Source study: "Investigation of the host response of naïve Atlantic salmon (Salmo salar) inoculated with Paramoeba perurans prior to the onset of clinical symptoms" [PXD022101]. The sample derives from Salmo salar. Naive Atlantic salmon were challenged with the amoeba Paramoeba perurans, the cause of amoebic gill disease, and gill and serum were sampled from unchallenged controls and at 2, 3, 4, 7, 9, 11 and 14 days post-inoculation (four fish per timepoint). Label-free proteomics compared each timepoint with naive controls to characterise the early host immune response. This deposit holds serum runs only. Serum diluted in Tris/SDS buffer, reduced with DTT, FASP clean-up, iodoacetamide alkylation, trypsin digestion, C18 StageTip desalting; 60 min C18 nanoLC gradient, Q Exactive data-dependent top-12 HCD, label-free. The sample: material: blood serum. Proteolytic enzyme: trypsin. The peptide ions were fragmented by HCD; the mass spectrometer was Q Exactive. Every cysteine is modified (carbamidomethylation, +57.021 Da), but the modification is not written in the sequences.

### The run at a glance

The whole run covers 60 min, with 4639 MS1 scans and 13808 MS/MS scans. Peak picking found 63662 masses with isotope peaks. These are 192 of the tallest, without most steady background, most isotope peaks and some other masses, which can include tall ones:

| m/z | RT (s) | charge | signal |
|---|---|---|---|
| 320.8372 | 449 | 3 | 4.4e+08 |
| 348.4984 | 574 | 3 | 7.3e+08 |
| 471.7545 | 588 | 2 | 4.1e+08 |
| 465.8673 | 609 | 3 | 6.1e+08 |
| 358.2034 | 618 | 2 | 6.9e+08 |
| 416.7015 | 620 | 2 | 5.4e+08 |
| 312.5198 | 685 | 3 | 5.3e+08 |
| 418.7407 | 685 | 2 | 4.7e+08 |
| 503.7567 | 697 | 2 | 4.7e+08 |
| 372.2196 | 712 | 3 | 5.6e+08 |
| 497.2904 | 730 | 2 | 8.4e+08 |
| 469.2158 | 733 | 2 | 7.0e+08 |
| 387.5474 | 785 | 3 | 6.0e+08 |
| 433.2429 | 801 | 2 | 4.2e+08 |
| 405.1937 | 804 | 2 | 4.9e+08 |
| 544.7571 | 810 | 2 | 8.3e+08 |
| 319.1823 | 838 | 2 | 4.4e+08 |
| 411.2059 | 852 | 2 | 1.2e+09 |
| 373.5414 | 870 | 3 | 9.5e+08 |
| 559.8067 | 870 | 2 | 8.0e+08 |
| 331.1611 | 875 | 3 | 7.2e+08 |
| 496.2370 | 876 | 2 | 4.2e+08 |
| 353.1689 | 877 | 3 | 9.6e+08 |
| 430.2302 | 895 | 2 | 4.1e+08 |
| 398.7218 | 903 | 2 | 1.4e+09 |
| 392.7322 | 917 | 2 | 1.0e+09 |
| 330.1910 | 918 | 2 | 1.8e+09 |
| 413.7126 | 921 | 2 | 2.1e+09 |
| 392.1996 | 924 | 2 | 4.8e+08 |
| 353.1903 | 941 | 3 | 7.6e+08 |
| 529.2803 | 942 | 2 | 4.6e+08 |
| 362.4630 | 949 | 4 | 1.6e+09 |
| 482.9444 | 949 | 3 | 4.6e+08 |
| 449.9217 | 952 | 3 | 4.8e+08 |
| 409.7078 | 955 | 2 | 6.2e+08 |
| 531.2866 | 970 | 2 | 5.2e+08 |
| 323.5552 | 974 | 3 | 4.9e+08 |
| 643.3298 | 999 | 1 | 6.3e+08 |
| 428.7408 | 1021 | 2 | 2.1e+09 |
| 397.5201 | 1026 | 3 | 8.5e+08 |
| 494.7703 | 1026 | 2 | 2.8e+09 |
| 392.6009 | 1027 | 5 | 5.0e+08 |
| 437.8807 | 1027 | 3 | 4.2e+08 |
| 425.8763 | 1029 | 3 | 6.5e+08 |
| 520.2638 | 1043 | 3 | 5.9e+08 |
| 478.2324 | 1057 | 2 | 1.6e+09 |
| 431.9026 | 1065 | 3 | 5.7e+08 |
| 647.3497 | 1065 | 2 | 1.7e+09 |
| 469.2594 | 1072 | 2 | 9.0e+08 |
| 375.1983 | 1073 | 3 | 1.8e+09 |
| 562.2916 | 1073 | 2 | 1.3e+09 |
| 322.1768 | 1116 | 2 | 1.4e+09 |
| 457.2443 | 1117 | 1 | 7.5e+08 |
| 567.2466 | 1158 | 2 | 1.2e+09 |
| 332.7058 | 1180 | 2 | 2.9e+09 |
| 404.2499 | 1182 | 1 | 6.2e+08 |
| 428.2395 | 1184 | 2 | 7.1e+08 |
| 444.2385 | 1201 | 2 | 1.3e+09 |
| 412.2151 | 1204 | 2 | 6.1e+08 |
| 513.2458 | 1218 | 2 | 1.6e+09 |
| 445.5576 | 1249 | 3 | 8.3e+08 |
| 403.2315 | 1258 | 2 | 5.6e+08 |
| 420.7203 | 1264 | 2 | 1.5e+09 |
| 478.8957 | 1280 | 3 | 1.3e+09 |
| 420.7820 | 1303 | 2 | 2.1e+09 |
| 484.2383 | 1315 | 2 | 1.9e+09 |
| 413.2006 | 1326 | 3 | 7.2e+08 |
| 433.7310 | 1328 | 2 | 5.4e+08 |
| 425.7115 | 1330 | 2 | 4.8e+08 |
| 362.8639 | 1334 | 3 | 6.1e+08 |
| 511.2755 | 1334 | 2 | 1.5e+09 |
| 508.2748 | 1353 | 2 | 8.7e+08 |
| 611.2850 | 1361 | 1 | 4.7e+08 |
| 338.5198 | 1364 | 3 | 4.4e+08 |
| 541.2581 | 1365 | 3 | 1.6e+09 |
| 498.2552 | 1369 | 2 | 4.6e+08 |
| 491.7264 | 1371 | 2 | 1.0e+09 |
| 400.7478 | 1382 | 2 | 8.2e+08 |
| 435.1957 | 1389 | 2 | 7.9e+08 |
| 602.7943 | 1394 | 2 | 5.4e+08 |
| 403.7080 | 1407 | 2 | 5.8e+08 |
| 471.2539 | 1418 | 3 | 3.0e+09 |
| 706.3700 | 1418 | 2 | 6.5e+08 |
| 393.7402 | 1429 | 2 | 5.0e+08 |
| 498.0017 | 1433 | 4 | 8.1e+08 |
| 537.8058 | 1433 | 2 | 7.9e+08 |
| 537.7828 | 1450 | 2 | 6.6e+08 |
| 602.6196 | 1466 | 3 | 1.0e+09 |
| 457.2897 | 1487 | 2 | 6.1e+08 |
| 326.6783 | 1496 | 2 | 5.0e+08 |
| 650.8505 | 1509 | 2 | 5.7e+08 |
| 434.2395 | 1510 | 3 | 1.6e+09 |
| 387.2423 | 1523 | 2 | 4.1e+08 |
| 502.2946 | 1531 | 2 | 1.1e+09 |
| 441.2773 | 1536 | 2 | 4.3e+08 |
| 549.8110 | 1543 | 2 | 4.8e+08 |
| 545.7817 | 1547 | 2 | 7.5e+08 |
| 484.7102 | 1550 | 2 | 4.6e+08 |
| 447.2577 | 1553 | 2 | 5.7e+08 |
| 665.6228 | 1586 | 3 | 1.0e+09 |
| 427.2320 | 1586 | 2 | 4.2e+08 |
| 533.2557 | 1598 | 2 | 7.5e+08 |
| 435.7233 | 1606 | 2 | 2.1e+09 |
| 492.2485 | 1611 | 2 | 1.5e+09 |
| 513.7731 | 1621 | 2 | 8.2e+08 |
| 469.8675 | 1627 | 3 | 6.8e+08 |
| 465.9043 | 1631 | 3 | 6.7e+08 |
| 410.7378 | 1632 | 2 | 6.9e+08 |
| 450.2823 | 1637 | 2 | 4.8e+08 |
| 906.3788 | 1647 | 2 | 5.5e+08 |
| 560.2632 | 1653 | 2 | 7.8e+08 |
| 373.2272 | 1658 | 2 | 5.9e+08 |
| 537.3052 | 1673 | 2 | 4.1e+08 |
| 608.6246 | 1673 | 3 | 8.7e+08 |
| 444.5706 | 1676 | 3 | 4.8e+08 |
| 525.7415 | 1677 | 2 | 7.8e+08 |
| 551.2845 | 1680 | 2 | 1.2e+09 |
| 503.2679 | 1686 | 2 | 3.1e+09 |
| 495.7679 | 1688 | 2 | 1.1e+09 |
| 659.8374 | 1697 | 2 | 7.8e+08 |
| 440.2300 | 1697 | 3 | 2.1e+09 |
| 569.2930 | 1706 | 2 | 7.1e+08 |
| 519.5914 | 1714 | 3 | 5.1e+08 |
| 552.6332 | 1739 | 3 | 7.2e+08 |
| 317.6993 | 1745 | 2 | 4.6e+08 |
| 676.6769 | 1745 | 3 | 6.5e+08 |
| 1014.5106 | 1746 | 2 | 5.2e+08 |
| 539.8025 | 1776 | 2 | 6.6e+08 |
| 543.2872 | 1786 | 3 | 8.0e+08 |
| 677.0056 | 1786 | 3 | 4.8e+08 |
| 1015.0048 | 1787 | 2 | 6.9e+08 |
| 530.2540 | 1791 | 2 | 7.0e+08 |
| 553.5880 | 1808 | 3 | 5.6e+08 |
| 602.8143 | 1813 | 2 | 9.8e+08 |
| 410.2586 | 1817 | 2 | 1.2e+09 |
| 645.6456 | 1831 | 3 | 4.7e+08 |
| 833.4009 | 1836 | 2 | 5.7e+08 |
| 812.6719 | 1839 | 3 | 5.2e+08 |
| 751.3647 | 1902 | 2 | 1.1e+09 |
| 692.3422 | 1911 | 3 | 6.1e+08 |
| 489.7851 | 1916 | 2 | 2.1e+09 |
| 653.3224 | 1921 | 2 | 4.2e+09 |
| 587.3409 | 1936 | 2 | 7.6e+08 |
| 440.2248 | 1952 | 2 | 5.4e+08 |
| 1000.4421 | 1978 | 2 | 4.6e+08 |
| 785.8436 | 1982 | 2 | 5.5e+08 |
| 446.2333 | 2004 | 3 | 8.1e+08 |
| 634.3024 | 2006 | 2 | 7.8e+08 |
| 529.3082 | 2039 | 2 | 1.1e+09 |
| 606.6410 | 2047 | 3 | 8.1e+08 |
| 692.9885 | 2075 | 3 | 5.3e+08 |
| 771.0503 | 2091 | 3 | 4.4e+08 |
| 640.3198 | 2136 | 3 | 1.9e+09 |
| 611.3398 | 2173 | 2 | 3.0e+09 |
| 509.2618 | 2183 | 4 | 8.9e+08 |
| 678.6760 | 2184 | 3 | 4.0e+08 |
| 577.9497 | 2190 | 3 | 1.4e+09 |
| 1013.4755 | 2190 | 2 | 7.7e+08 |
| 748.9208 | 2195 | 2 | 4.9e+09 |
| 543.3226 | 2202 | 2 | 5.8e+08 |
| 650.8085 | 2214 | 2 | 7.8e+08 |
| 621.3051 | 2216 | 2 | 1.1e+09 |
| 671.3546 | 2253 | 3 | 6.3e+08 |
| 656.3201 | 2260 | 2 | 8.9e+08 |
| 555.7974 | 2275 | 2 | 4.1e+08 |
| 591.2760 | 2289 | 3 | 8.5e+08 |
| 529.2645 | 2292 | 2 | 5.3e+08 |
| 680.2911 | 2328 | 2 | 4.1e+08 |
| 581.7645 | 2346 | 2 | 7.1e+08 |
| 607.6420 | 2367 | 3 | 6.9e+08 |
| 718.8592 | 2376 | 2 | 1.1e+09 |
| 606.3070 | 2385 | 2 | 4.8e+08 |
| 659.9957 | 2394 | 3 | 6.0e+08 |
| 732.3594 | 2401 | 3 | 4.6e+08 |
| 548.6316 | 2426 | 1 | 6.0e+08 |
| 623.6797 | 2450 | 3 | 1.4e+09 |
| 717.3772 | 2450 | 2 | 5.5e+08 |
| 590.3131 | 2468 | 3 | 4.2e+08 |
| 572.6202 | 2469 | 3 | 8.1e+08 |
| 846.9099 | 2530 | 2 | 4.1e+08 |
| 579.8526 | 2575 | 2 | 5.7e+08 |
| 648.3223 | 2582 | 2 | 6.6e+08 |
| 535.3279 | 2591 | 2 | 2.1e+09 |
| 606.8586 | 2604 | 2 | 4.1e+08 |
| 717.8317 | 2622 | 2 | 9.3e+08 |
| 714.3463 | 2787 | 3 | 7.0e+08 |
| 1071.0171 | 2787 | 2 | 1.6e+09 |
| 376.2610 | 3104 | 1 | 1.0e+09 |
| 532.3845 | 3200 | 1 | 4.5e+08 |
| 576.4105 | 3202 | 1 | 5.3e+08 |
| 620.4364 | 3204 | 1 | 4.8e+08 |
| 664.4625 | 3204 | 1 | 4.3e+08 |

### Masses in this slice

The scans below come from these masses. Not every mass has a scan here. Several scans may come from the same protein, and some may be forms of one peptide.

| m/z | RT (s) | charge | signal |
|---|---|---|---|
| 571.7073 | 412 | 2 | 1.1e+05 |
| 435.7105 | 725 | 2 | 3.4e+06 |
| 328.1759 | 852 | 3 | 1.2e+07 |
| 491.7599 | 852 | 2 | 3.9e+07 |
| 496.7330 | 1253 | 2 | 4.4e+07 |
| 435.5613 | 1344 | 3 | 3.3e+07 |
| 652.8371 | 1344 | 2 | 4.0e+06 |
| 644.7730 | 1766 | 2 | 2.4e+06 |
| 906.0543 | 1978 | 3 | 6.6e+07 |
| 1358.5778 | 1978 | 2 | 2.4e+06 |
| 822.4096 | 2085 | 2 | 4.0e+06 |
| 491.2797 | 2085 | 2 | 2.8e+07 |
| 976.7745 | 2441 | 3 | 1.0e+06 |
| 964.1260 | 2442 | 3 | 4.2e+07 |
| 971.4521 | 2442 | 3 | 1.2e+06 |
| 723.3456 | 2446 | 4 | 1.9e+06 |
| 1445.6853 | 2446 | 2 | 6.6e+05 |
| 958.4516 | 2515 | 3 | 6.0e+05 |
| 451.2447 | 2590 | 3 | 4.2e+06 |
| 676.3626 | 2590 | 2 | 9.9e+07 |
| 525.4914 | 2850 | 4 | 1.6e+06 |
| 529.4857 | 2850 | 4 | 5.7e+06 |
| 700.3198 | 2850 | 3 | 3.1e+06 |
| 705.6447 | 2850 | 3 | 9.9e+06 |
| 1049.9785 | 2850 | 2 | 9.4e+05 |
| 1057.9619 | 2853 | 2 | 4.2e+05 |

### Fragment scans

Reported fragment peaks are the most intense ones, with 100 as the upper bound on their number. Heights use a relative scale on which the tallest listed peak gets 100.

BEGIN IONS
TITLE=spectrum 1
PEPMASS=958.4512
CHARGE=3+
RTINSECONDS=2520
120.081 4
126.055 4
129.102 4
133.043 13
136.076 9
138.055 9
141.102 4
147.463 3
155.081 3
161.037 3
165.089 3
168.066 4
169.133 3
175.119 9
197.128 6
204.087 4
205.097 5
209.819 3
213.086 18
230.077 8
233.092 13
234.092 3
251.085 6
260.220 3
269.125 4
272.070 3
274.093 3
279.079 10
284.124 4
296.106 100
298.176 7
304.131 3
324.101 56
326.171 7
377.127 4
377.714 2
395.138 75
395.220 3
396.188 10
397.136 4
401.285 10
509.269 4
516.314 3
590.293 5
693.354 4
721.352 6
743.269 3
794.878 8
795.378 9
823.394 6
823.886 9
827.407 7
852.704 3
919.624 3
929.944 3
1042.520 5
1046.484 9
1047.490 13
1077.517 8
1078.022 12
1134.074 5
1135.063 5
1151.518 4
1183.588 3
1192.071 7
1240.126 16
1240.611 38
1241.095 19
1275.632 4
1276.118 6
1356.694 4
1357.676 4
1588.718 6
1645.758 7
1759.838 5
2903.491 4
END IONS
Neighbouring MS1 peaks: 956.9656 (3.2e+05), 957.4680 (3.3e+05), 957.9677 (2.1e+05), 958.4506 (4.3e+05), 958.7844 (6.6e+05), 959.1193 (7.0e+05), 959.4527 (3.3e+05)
Ranking:
- CYAPDIAN[Ammonia-loss]GAVIGPPKDNYNEDDILR (long shot)
Peak identities:
m/z 133.04: a1
m/z 136.08: imm Y
m/z 155.08: internal GP
m/z 175.12: y1
m/z 213.09: internal PD
m/z 230.08: internal DN
m/z 284.12: internal APD
m/z 296.11: a2
m/z 324.10: b2
m/z 326.17: internal PDI
m/z 377.13: b3-H2O
m/z 395.14: b3
m/z 401.29: y3
m/z 516.31: y4
m/z 794.88: y13^2+
m/z 795.38: b16-H2O^2+
m/z 823.39: y14^2+
m/z 1077.52: y20^2+
m/z 1078.02: y20^2+ isotope
m/z 1134.07: y21^2+
m/z 1151.52: y9
m/z 1240.13: y23^2+
m/z 1275.63: y24^2+
m/z 1645.76: y14

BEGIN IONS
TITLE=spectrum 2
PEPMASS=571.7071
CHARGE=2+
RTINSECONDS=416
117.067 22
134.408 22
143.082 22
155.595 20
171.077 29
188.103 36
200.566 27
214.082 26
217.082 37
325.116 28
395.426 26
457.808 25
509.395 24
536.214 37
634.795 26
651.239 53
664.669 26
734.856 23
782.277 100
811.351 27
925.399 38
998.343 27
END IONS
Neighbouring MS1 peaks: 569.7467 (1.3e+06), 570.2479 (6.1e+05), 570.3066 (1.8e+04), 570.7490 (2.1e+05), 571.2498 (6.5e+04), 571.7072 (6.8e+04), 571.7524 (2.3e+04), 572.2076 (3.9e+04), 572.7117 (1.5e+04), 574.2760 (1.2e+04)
Ranking:
- GSSEMDCNDK (very likely)
Peak identities:
m/z 117.07: a2
m/z 214.08: b3-H2O
m/z 536.21: y4
m/z 651.24: y5
m/z 782.28: y6
m/z 998.34: y8

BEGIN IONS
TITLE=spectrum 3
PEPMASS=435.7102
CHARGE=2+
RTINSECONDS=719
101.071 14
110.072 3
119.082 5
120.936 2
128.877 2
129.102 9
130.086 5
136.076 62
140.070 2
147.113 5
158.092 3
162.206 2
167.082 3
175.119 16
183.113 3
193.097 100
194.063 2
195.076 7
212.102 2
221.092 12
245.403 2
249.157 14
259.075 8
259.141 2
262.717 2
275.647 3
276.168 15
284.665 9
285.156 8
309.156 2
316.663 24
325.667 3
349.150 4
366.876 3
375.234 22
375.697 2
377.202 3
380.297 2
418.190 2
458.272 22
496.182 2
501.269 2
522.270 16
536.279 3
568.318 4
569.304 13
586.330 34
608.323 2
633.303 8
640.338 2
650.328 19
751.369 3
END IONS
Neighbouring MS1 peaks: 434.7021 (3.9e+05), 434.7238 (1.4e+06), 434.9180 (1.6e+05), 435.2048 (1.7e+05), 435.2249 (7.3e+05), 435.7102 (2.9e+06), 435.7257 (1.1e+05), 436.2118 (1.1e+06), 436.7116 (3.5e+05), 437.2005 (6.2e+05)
Ranking:
- GYQM[Oxidation]VTR (near certain)
Peak identities:
m/z 101.07: imm Q
m/z 136.08: imm Y
m/z 158.09: y1-NH3
m/z 175.12: y1
m/z 193.10: a2
m/z 221.09: b2
m/z 259.14: y2-NH3
m/z 276.17: y2
m/z 316.66: y5-H2O^2+
m/z 325.67: y5^2+
m/z 349.15: b3
m/z 375.23: y3
m/z 458.27: y4-CH4SO
m/z 496.18: b4
m/z 522.27: y4
m/z 586.33: y5-CH4SO
m/z 633.30: y5-NH3
m/z 650.33: y5

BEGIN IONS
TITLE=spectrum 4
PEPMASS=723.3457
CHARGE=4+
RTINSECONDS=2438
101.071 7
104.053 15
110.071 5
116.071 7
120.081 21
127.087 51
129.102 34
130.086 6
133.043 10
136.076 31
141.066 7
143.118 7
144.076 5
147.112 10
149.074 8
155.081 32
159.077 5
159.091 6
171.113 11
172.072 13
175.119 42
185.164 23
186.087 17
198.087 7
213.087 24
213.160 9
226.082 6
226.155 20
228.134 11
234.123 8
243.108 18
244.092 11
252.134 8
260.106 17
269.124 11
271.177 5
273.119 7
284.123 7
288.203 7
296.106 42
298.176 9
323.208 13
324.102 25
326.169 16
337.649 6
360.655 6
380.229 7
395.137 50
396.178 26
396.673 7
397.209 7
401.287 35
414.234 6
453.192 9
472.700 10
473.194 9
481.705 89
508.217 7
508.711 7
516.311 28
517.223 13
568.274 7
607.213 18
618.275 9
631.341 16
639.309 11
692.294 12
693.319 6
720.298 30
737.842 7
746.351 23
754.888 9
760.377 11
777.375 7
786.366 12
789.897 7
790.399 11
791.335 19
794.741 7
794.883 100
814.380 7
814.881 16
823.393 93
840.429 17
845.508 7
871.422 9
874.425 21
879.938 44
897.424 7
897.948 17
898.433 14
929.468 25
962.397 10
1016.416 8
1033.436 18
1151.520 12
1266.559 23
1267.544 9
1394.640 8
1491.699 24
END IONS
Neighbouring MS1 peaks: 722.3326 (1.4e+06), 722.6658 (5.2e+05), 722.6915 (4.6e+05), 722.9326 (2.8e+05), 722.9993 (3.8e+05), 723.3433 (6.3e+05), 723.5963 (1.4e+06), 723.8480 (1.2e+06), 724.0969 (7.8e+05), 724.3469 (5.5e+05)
Ranking:
- CYAPDIANGAVIGPPKDNYNEDDILR (near certain)
Peak identities:
m/z 127.09: internal GP-CO
m/z 133.04: a1
m/z 136.08: imm Y
m/z 143.12: internal AV-CO
m/z 144.08: internal NG-CO
m/z 155.08: internal GP
m/z 171.11: internal AV
m/z 172.07: internal NG
m/z 175.12: y1
m/z 185.16: internal VI-CO
m/z 186.09: internal AN
m/z 213.09: internal PD
m/z 213.16: internal VI
m/z 226.08: internal NE-H2O
m/z 226.16: internal PK
m/z 228.13: internal GAV
m/z 243.11: internal ANG
m/z 244.09: internal NE
m/z 252.13: internal GPP
m/z 271.18: y2-NH3
m/z 284.12: internal APD
m/z 288.20: y2
m/z 296.11: a2
m/z 323.21: internal PPK
m/z 324.10: b2
m/z 326.17: internal PDI
m/z 380.23: internal GPPK
m/z 395.14: b3
m/z 397.21: internal APDI
m/z 401.29: y3
m/z 516.31: y4
m/z 568.27: internal PDIANG
m/z 607.21: b5
m/z 631.34: y5
m/z 720.30: b6
m/z 737.84: y12-NH3^2+
m/z 746.35: y12^2+
m/z 760.38: y6
m/z 786.37: y13-NH3^2+
m/z 791.34: b7
m/z 794.88: y13^2+
m/z 814.38: y14-H2O^2+
m/z 814.88: y14-NH3^2+
m/z 823.39: y14^2+
m/z 871.42: y15-NH3^2+
m/z 874.43: y7
m/z 879.94: y15^2+
m/z 929.47: y16^2+
m/z 962.40: b9
m/z 1016.42: b10-NH3
m/z 1033.44: b10
m/z 1151.52: y9
m/z 1266.56: y10
m/z 1394.64: y11
m/z 1491.70: y12

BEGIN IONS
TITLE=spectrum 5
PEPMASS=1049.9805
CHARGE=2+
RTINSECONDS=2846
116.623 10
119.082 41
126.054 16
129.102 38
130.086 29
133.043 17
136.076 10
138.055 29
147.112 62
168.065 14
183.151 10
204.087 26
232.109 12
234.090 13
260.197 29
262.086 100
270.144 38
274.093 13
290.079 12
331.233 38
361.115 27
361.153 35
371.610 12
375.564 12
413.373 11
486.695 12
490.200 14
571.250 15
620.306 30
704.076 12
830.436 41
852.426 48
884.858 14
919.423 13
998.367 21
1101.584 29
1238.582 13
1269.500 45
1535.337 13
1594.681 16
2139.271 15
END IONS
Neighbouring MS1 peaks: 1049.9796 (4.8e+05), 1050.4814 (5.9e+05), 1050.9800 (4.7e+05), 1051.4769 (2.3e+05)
Ranking:
- TCVEQGWDSALPICEALK, carrying a sodium ion in place of a proton (+21.982 Da) at an undetermined site (very likely)
Peak identities:
m/z 129.10: y1-H2O
m/z 130.09: y1-NH3
m/z 133.04: imm C(cam)
m/z 147.11: y1
m/z 234.09: a2
m/z 260.20: y2
m/z 262.09: b2
m/z 290.08: internal CE
m/z 331.23: y3
m/z 361.12: internal CEA
m/z 361.15: b3
m/z 490.20: b4
m/z 571.25: internal PICEA
m/z 620.31: y5
m/z 830.44: y7
m/z 998.37: b8
m/z 1101.58: y10
m/z 1238.58: y11
m/z 1269.50: b11

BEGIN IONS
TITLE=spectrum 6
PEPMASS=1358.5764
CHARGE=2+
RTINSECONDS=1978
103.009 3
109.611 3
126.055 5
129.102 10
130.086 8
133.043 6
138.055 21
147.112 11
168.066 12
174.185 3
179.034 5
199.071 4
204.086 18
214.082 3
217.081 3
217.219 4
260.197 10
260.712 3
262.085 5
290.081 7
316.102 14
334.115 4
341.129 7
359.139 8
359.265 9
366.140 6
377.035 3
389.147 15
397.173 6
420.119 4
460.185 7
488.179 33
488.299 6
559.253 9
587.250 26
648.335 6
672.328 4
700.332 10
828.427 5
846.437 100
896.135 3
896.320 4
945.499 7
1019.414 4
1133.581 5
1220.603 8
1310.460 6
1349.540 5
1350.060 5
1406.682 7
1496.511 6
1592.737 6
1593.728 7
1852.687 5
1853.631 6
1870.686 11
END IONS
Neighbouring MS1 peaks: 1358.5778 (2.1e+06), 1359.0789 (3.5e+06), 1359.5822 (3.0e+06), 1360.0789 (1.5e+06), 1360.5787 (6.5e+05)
Ranking:
- GSSEMDCNDKGEWSSTVPTCEVIK (very likely)
Peak identities:
m/z 129.10: y1-H2O
m/z 130.09: y1-NH3
m/z 133.04: imm C(cam)
m/z 147.11: y1
m/z 199.07: internal SE-H2O
m/z 214.08: b3-H2O
m/z 217.08: internal SE
m/z 260.20: y2
m/z 262.09: internal TC
m/z 290.08: internal CE
m/z 341.13: internal PTC-H2O
m/z 359.14: internal PTC
m/z 359.27: y3
m/z 389.15: internal CEV
m/z 488.18: internal PTCE
m/z 488.30: y4
m/z 587.25: internal PTCEV
m/z 648.34: y5
m/z 700.33: internal PTCEVI
m/z 828.43: y7-H2O
m/z 846.44: y7
m/z 945.50: y8
m/z 1133.58: y10
m/z 1220.60: y11
m/z 1310.46: b12
m/z 1350.06: parent-NH3^2+
m/z 1406.68: y12
m/z 1496.51: b13
m/z 1592.74: y14
m/z 1593.73: y14 isotope
m/z 1852.69: b17-H2O
m/z 1870.69: b17

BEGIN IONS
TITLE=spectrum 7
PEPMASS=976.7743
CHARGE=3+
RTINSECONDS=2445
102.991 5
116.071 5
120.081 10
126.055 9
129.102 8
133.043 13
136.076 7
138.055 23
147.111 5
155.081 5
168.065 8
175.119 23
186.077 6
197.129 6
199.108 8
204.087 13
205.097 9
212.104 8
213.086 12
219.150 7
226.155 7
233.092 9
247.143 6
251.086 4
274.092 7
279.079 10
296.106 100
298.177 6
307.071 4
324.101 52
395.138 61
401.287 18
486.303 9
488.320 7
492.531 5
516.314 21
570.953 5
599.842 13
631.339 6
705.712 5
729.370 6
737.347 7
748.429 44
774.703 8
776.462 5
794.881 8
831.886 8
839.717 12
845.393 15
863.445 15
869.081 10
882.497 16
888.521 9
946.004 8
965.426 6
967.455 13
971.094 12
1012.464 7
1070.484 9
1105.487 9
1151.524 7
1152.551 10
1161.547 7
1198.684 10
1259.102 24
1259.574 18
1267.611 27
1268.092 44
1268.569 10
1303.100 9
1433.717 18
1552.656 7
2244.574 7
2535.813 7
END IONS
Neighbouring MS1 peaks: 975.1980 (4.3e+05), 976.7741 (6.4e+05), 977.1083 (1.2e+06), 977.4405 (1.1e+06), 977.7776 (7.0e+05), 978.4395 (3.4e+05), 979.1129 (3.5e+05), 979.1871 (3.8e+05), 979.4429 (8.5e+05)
Ranking: unidentified

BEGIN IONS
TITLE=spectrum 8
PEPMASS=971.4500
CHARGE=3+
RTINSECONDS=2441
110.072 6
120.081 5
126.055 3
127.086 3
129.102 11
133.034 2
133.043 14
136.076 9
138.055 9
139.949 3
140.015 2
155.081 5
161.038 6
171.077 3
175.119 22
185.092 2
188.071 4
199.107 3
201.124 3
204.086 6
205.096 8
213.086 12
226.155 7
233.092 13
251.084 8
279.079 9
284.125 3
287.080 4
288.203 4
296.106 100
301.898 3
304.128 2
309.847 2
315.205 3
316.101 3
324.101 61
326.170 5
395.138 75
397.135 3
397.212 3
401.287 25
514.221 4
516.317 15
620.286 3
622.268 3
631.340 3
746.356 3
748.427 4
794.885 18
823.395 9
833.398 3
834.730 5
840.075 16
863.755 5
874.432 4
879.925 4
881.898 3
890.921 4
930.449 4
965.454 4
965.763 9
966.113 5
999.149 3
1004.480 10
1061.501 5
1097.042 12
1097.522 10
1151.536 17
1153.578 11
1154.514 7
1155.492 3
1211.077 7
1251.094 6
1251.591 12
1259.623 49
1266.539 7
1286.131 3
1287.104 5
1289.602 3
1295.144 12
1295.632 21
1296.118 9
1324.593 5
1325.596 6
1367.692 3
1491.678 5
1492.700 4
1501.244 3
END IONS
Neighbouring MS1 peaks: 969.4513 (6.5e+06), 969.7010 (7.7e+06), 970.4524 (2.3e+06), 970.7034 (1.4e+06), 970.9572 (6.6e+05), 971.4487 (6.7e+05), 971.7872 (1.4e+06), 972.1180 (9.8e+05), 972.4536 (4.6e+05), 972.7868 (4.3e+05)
Ranking: unassigned

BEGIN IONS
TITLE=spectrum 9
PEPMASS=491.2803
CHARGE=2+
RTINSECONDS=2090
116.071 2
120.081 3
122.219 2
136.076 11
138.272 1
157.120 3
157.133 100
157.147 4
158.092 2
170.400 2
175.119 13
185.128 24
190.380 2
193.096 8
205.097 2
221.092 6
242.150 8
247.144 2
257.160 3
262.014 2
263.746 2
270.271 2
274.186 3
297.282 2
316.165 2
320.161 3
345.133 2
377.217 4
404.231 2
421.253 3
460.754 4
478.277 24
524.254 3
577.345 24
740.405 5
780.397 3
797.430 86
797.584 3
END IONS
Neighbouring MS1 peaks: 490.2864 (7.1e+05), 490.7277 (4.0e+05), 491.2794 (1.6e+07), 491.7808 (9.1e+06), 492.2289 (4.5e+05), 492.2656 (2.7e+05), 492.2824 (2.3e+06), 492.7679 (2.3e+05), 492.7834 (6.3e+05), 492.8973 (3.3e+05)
Ranking:
- AIGYVGFVR (near certain)
Peak identities:
m/z 120.08: imm F
m/z 136.08: imm Y
m/z 157.13: a2
m/z 158.09: y1-NH3
m/z 175.12: y1
m/z 185.13: b2
m/z 193.10: internal GY-CO
m/z 205.10: internal GF
m/z 221.09: internal GY
m/z 242.15: b3
m/z 247.14: internal FV
m/z 257.16: y2-NH3
m/z 274.19: y2
m/z 320.16: internal GYV
m/z 404.23: y3-NH3
m/z 421.25: y3
m/z 478.28: y4
m/z 577.35: y5
m/z 740.41: y6
m/z 780.40: y7-NH3
m/z 797.43: y7

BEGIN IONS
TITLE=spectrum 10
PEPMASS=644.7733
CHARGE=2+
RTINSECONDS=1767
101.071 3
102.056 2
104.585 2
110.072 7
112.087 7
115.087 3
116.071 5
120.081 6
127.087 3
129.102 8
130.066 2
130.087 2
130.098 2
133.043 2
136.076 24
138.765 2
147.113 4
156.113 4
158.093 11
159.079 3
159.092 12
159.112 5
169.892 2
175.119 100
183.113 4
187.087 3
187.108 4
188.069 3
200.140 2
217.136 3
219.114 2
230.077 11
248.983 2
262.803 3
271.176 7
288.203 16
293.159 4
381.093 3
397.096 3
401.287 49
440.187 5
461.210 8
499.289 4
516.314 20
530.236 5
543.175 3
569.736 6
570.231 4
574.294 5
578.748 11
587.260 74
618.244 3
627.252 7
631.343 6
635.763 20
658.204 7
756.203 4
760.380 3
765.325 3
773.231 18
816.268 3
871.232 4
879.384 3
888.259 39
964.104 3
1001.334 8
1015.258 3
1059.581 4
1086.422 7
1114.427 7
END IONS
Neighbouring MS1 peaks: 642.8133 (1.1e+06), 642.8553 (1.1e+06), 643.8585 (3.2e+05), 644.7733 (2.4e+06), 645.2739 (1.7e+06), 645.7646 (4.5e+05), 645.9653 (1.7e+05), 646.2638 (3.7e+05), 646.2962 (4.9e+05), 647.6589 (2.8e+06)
Compared with scan 4, the neutral mass is about 1601.82 Da lighter. The peaks in common include that scan's y1, y2, y3, y4 and y5.
Ranking:
- DNYNEDDILR, carrying a sodium ion in place of a proton (+21.982 Da) at an undetermined site (very likely)
Peak identities:
m/z 112.09: imm R-NH3
m/z 136.08: imm Y
m/z 158.09: y1-NH3
m/z 175.12: y1
m/z 230.08: b2
m/z 271.18: y2-NH3
m/z 288.20: y2
m/z 401.29: y3
m/z 440.19: y7-NH3^2+
m/z 499.29: y4-NH3
m/z 516.31: y4
m/z 530.24: y8^2+
m/z 578.75: y9-NH3^2+
m/z 587.26: y9^2+
m/z 631.34: y5
m/z 635.76: parent-H2O^2+
m/z 658.20: b5
m/z 756.20: b6-NH3
m/z 773.23: b6
m/z 871.23: b7-NH3
m/z 879.38: y7-NH3
m/z 888.26: b7
m/z 1001.33: b8
m/z 1114.43: b9

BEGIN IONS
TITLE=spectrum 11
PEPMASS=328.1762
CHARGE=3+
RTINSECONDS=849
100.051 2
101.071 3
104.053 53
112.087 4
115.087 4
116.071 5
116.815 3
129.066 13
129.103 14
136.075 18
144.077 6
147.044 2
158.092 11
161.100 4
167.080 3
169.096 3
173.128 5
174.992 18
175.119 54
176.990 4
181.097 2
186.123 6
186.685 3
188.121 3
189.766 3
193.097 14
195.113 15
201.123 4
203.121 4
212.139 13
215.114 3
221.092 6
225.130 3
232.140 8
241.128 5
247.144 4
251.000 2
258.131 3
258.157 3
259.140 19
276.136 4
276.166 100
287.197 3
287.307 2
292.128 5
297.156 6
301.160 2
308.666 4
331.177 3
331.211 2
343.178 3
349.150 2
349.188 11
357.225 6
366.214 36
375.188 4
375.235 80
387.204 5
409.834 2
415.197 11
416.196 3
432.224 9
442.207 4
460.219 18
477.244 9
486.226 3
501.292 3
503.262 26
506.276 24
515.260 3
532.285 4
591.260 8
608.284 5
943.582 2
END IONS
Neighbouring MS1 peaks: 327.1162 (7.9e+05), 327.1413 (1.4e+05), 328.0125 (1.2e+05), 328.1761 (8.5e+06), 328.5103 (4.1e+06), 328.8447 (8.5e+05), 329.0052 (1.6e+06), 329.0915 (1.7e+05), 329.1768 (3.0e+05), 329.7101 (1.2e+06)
Compared with scan 3, this peptide measures about 112.10 Da heavier. Shared peaks include that scan's y1, y2 and y3. Shifted by that mass: scan 3's b4 to 608.28 (b5 here).
Ranking:
- KGYQMVTR (near certain)
Peak identities:
m/z 101.07: imm Q
m/z 104.05: imm M
m/z 112.09: imm R-NH3
m/z 136.08: imm Y
m/z 158.09: y1-NH3
m/z 169.10: b2-NH3
m/z 173.13: internal VT-CO
m/z 175.12: y1
m/z 186.12: b2
m/z 188.12: y3^2+
m/z 193.10: internal GY-CO
m/z 201.12: internal VT
m/z 221.09: internal GY
m/z 258.16: y2-H2O
m/z 259.14: y2-NH3
m/z 276.17: y2
m/z 292.13: internal YQ
m/z 308.67: y5-H2O^2+
m/z 331.18: b3-H2O
m/z 349.15: internal GYQ
m/z 349.19: b3
m/z 357.23: y3-H2O
m/z 375.24: y3
m/z 460.22: b4-NH3
m/z 477.24: b4
m/z 506.28: y4
m/z 591.26: b5-NH3
m/z 608.28: b5

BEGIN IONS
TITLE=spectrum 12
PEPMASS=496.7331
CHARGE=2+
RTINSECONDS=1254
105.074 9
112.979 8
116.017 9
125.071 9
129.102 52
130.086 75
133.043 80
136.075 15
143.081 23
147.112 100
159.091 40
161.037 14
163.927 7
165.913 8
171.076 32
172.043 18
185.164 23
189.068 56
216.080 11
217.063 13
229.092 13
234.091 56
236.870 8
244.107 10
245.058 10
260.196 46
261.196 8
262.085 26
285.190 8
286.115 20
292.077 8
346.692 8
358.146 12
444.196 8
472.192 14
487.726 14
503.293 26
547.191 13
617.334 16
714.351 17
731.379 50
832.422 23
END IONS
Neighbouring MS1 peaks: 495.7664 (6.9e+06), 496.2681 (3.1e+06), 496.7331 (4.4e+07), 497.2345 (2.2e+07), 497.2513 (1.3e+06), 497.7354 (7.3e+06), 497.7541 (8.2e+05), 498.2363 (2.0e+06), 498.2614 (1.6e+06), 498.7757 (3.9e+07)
Ranking:
- CTNNGWIK (near certain)
Peak identities:
m/z 129.10: y1-H2O
m/z 130.09: y1-NH3
m/z 133.04: a1
m/z 147.11: y1
m/z 159.09: imm W
m/z 229.09: internal NN
m/z 234.09: a2
m/z 244.11: internal GW
m/z 260.20: y2
m/z 262.09: b2
m/z 286.12: internal NNG
m/z 472.19: internal NNGW
m/z 487.73: parent-H2O^2+
m/z 503.29: y4
m/z 547.19: b5
m/z 617.33: y5
m/z 714.35: y6-NH3
m/z 731.38: y6
m/z 832.42: y7

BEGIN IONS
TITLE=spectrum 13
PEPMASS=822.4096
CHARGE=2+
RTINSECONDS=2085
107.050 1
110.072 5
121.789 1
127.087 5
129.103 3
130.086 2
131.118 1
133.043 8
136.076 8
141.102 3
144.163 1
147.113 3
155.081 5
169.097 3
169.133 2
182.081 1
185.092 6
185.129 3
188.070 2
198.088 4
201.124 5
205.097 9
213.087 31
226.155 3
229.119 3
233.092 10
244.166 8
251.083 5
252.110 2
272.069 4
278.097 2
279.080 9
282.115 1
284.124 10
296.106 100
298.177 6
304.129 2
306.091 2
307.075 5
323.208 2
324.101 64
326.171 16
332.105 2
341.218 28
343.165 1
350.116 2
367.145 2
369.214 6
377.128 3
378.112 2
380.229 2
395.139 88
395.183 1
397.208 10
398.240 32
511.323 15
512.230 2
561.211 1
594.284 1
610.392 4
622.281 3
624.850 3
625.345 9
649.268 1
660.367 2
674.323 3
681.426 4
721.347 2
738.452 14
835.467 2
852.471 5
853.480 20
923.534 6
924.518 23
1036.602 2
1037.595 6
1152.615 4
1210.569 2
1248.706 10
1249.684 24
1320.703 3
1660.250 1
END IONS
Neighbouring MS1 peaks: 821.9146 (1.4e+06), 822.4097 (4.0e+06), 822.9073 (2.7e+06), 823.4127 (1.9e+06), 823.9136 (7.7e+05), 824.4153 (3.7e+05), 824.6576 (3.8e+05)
Ranking:
- CYAPDIAN[Deamidated]GAVIGPPK (near certain)
Peak identities:
m/z 127.09: internal GP-CO
m/z 129.10: y1-H2O
m/z 130.09: y1-NH3
m/z 133.04: a1
m/z 136.08: imm Y
m/z 141.10: internal AP-CO
m/z 147.11: y1
m/z 155.08: internal GP
m/z 169.10: internal AP
m/z 185.09: internal PD-CO
m/z 185.13: internal IA
m/z 201.12: internal DI-CO
m/z 213.09: internal PD
m/z 226.16: y2-H2O
m/z 229.12: internal DI
m/z 244.17: y2
m/z 284.12: internal APD
m/z 296.11: a2
m/z 306.09: b2-H2O
m/z 323.21: y3-H2O
m/z 324.10: b2
m/z 326.17: internal PDI
m/z 341.22: y3
m/z 367.15: a3
m/z 377.13: b3-H2O
m/z 380.23: y4-H2O
m/z 395.14: b3
m/z 397.21: internal APDI
m/z 398.24: y4
m/z 511.32: y5
m/z 610.39: y6
m/z 625.35: y13^2+
m/z 681.43: y7
m/z 738.45: y8
m/z 853.48: y9
m/z 924.52: y10
m/z 1037.60: y11
m/z 1152.62: y12
m/z 1249.68: y13
m/z 1320.70: y14

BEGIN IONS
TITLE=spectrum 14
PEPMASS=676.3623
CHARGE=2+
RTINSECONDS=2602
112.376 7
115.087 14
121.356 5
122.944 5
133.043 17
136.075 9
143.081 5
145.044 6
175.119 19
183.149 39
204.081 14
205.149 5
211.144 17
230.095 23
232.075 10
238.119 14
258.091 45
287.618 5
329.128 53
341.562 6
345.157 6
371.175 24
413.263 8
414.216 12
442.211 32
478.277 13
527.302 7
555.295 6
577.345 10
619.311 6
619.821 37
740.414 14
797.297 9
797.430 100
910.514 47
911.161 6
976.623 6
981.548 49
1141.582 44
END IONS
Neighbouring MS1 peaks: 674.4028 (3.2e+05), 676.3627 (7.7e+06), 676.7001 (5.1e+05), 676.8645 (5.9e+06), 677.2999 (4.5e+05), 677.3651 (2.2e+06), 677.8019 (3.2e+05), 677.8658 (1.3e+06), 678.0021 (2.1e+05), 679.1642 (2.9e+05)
Relative to scan 9, this peptide measures about 370.16 Da heavier. Recurring here: that scan's y1, y4, y5, y6 and y7. Shifted by that mass: that scan's b2 to 555.30 (b5 here).
Ranking:
- LPCAIGYVGFVR (near certain)
Peak identities:
m/z 133.04: imm C(cam)
m/z 136.08: imm Y
m/z 175.12: y1
m/z 183.15: a2
m/z 204.08: internal CA-CO
m/z 211.14: b2
m/z 230.10: internal PC-CO
m/z 232.08: internal CA
m/z 258.09: internal PC
m/z 329.13: internal PCA
m/z 345.16: internal CAI
m/z 371.18: b3
m/z 414.22: a4
m/z 442.21: b4
m/z 478.28: y4
m/z 527.30: a5
m/z 555.30: b5
m/z 577.35: y5
m/z 619.82: y11^2+
m/z 740.41: y6
m/z 797.43: y7
m/z 910.51: y8
m/z 981.55: y9
m/z 1141.58: y10

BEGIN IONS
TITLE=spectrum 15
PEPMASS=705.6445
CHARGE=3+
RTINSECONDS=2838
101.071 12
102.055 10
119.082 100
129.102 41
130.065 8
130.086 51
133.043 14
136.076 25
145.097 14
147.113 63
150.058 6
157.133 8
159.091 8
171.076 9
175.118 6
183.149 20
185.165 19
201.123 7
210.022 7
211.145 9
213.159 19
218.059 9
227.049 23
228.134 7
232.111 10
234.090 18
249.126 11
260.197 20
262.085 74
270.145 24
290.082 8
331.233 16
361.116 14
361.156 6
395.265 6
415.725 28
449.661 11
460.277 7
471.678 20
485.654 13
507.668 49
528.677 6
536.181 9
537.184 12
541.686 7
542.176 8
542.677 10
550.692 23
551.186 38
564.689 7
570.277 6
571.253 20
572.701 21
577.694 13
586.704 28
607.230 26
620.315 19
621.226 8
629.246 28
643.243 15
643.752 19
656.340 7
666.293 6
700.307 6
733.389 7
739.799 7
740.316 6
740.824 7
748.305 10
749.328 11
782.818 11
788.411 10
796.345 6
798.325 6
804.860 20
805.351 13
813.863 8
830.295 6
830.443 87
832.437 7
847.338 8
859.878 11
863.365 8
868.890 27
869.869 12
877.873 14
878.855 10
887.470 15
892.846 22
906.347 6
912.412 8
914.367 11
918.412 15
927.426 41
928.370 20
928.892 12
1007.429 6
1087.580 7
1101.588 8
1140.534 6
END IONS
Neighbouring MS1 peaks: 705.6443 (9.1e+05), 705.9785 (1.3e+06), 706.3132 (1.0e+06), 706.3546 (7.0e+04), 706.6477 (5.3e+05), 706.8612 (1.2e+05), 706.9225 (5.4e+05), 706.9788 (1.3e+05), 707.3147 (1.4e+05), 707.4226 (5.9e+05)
Relative to scan 5, the neutral mass is about 15.97 Da heavier. The peaks in common include scan 5's b2, b3, y1, y2, y3, y5, y7 and y10.
Ranking:
- TCVEQGWDSALPICEALK with a calcium ion in place of two protons (+37.947 Da) (unlocalised) (very likely)
Peak identities:
m/z 101.07: imm Q
m/z 102.06: imm E
m/z 129.10: y1-H2O
m/z 130.09: y1-NH3
m/z 133.04: imm C(cam)
m/z 147.11: y1
m/z 159.09: imm W
m/z 234.09: a2
m/z 260.20: y2
m/z 262.09: b2
m/z 331.23: y3
m/z 361.12: internal CEA
m/z 361.16: b3
m/z 395.27: internal ALPI
m/z 415.73: y7^2+
m/z 460.28: y4
m/z 571.25: internal PICEA
m/z 620.32: y5
m/z 733.39: y6
m/z 740.82: y13-NH3^2+
m/z 749.33: y13^2+
m/z 804.86: y14-NH3^2+
m/z 830.44: y7
m/z 868.89: y15-H2O^2+
m/z 918.41: y16-H2O^2+
m/z 927.43: y16^2+
m/z 1007.43: y17^2+
m/z 1101.59: y10

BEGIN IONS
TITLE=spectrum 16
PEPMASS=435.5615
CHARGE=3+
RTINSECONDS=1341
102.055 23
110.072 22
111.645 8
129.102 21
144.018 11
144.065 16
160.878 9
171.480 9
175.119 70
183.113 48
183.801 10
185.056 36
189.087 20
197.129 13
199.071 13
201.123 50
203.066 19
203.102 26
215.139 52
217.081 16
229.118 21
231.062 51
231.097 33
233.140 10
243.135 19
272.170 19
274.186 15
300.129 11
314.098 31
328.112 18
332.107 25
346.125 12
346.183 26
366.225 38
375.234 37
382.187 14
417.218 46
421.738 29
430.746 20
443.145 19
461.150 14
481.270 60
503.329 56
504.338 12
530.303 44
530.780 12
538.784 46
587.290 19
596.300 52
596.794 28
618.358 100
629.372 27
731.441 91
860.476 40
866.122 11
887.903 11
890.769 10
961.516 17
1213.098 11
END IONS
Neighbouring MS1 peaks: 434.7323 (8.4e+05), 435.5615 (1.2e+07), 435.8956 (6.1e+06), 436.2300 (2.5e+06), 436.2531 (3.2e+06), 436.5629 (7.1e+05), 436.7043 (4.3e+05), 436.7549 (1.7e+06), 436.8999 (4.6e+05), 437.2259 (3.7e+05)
Ranking:
- LDDTEIDKTVR (near certain)
Peak identities:
m/z 102.06: imm E
m/z 175.12: y1
m/z 189.09: internal DT-CO
m/z 199.07: internal DT-H2O
m/z 201.12: a2
m/z 203.07: internal DD-CO
m/z 203.10: internal TE-CO
m/z 215.14: internal EI-CO
m/z 217.08: internal DT
m/z 229.12: b2
m/z 231.06: internal DD
m/z 231.10: internal TE
m/z 243.14: internal EI
m/z 274.19: y2
m/z 314.10: internal DDT-H2O
m/z 328.11: internal DTE-H2O
m/z 332.11: internal DDT
m/z 346.13: internal DTE
m/z 366.23: y6^2+
m/z 375.23: y3
m/z 421.74: y7-H2O^2+
m/z 430.75: y7^2+
m/z 461.15: internal DDTE
m/z 481.27: y8^2+
m/z 503.33: y4
m/z 538.78: y9^2+
m/z 587.29: y10-H2O^2+
m/z 596.30: y10^2+
m/z 618.36: y5
m/z 731.44: y6
m/z 860.48: y7
m/z 961.52: y8

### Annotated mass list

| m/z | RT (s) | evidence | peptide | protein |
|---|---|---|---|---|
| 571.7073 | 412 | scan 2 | GSSEMDCNDK | Complement factor H (A0ABM3CBC1) |
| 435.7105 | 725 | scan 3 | GYQM[Oxidation]VTR | Complement factor H (A0ABM3CBC1) |
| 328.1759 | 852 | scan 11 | KGYQMVTR | Complement factor H (A0ABM3CBC1) |
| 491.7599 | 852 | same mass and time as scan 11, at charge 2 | KGYQMVTR | Complement factor H (A0ABM3CBC1) |
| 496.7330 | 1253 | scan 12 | CTNNGWIK | Complement factor H (A0ABM3CBC1) |
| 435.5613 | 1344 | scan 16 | LDDTEIDKTVR | Complement factor H (A0ABM3CBC1) |
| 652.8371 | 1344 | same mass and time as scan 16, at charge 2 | LDDTEIDKTVR | Complement factor H (A0ABM3CBC1) |
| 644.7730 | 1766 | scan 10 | DNYNEDDILR, carrying a sodium ion in place of a proton (+21.982 Da) at an undetermined site | Complement factor H (A0ABM3CBC1) |
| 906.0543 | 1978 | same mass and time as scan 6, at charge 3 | GSSEMDCNDKGEWSSTVPTCEVIK | Complement factor H (A0ABM3CBC1) |
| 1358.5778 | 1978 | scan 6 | GSSEMDCNDKGEWSSTVPTCEVIK | Complement factor H (A0ABM3CBC1) |
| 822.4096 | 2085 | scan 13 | CYAPDIAN[Deamidated]GAVIGPPK | Complement factor H (A0ABM3CBC1) |
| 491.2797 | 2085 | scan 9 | AIGYVGFVR | Complement factor H (A0ABM3CBC1) |
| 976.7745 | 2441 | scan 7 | unlabelled | - |
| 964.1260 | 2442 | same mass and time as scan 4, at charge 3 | CYAPDIANGAVIGPPKDNYNEDDILR | Complement factor H (A0ABM3CBC1) |
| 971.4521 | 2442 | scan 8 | unlabelled | - |
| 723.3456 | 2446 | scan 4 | CYAPDIANGAVIGPPKDNYNEDDILR | Complement factor H (A0ABM3CBC1) |
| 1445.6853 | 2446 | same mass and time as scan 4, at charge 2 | CYAPDIANGAVIGPPKDNYNEDDILR | Complement factor H (A0ABM3CBC1) |
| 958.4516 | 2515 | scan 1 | CYAPDIAN[Ammonia-loss]GAVIGPPKDNYNEDDILR (only a guess) | Complement factor H (A0ABM3CBC1), if the peptide is right |
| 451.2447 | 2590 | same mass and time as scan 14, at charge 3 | LPCAIGYVGFVR | Complement factor H (A0ABM3CBC1) |
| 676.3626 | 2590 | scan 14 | LPCAIGYVGFVR | Complement factor H (A0ABM3CBC1) |
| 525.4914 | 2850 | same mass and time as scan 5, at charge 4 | TCVEQGWDSALPICEALK plus a sodium ion in place of a proton (+21.982 Da), site not determined | Complement factor H (A0ABM3CBC1) |
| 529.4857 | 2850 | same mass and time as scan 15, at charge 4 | TCVEQGWDSALPICEALK, carrying a calcium ion in place of two protons (+37.947 Da) at an undetermined site | Complement factor H (A0ABM3CBC1) |
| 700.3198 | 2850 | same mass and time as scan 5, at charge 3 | TCVEQGWDSALPICEALK plus a sodium ion in place of a proton (+21.982 Da), site not determined | Complement factor H (A0ABM3CBC1) |
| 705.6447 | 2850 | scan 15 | TCVEQGWDSALPICEALK, carrying a calcium ion in place of two protons (+37.947 Da) at an undetermined site | Complement factor H (A0ABM3CBC1) |
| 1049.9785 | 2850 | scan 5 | TCVEQGWDSALPICEALK with a sodium ion in place of a proton (+21.982 Da); the site is not settled | Complement factor H (A0ABM3CBC1) |
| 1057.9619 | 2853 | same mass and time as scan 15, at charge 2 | TCVEQGWDSALPICEALK and a calcium ion in place of two protons (+37.947 Da), position not fixed by the fragments | Complement factor H (A0ABM3CBC1) |

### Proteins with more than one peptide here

- Scans 2, 3, 4, 5, 6, 9, 10, 11, 12, 13, 14, 15 and 16: 12 peptides of Complement factor H (LOC106595673, A0ABM3CBC1). These scans cover residues 44-66, 69-76, 118-125, 130-147 and 185-234 of its 825 residues. Scan 1 may belong here too.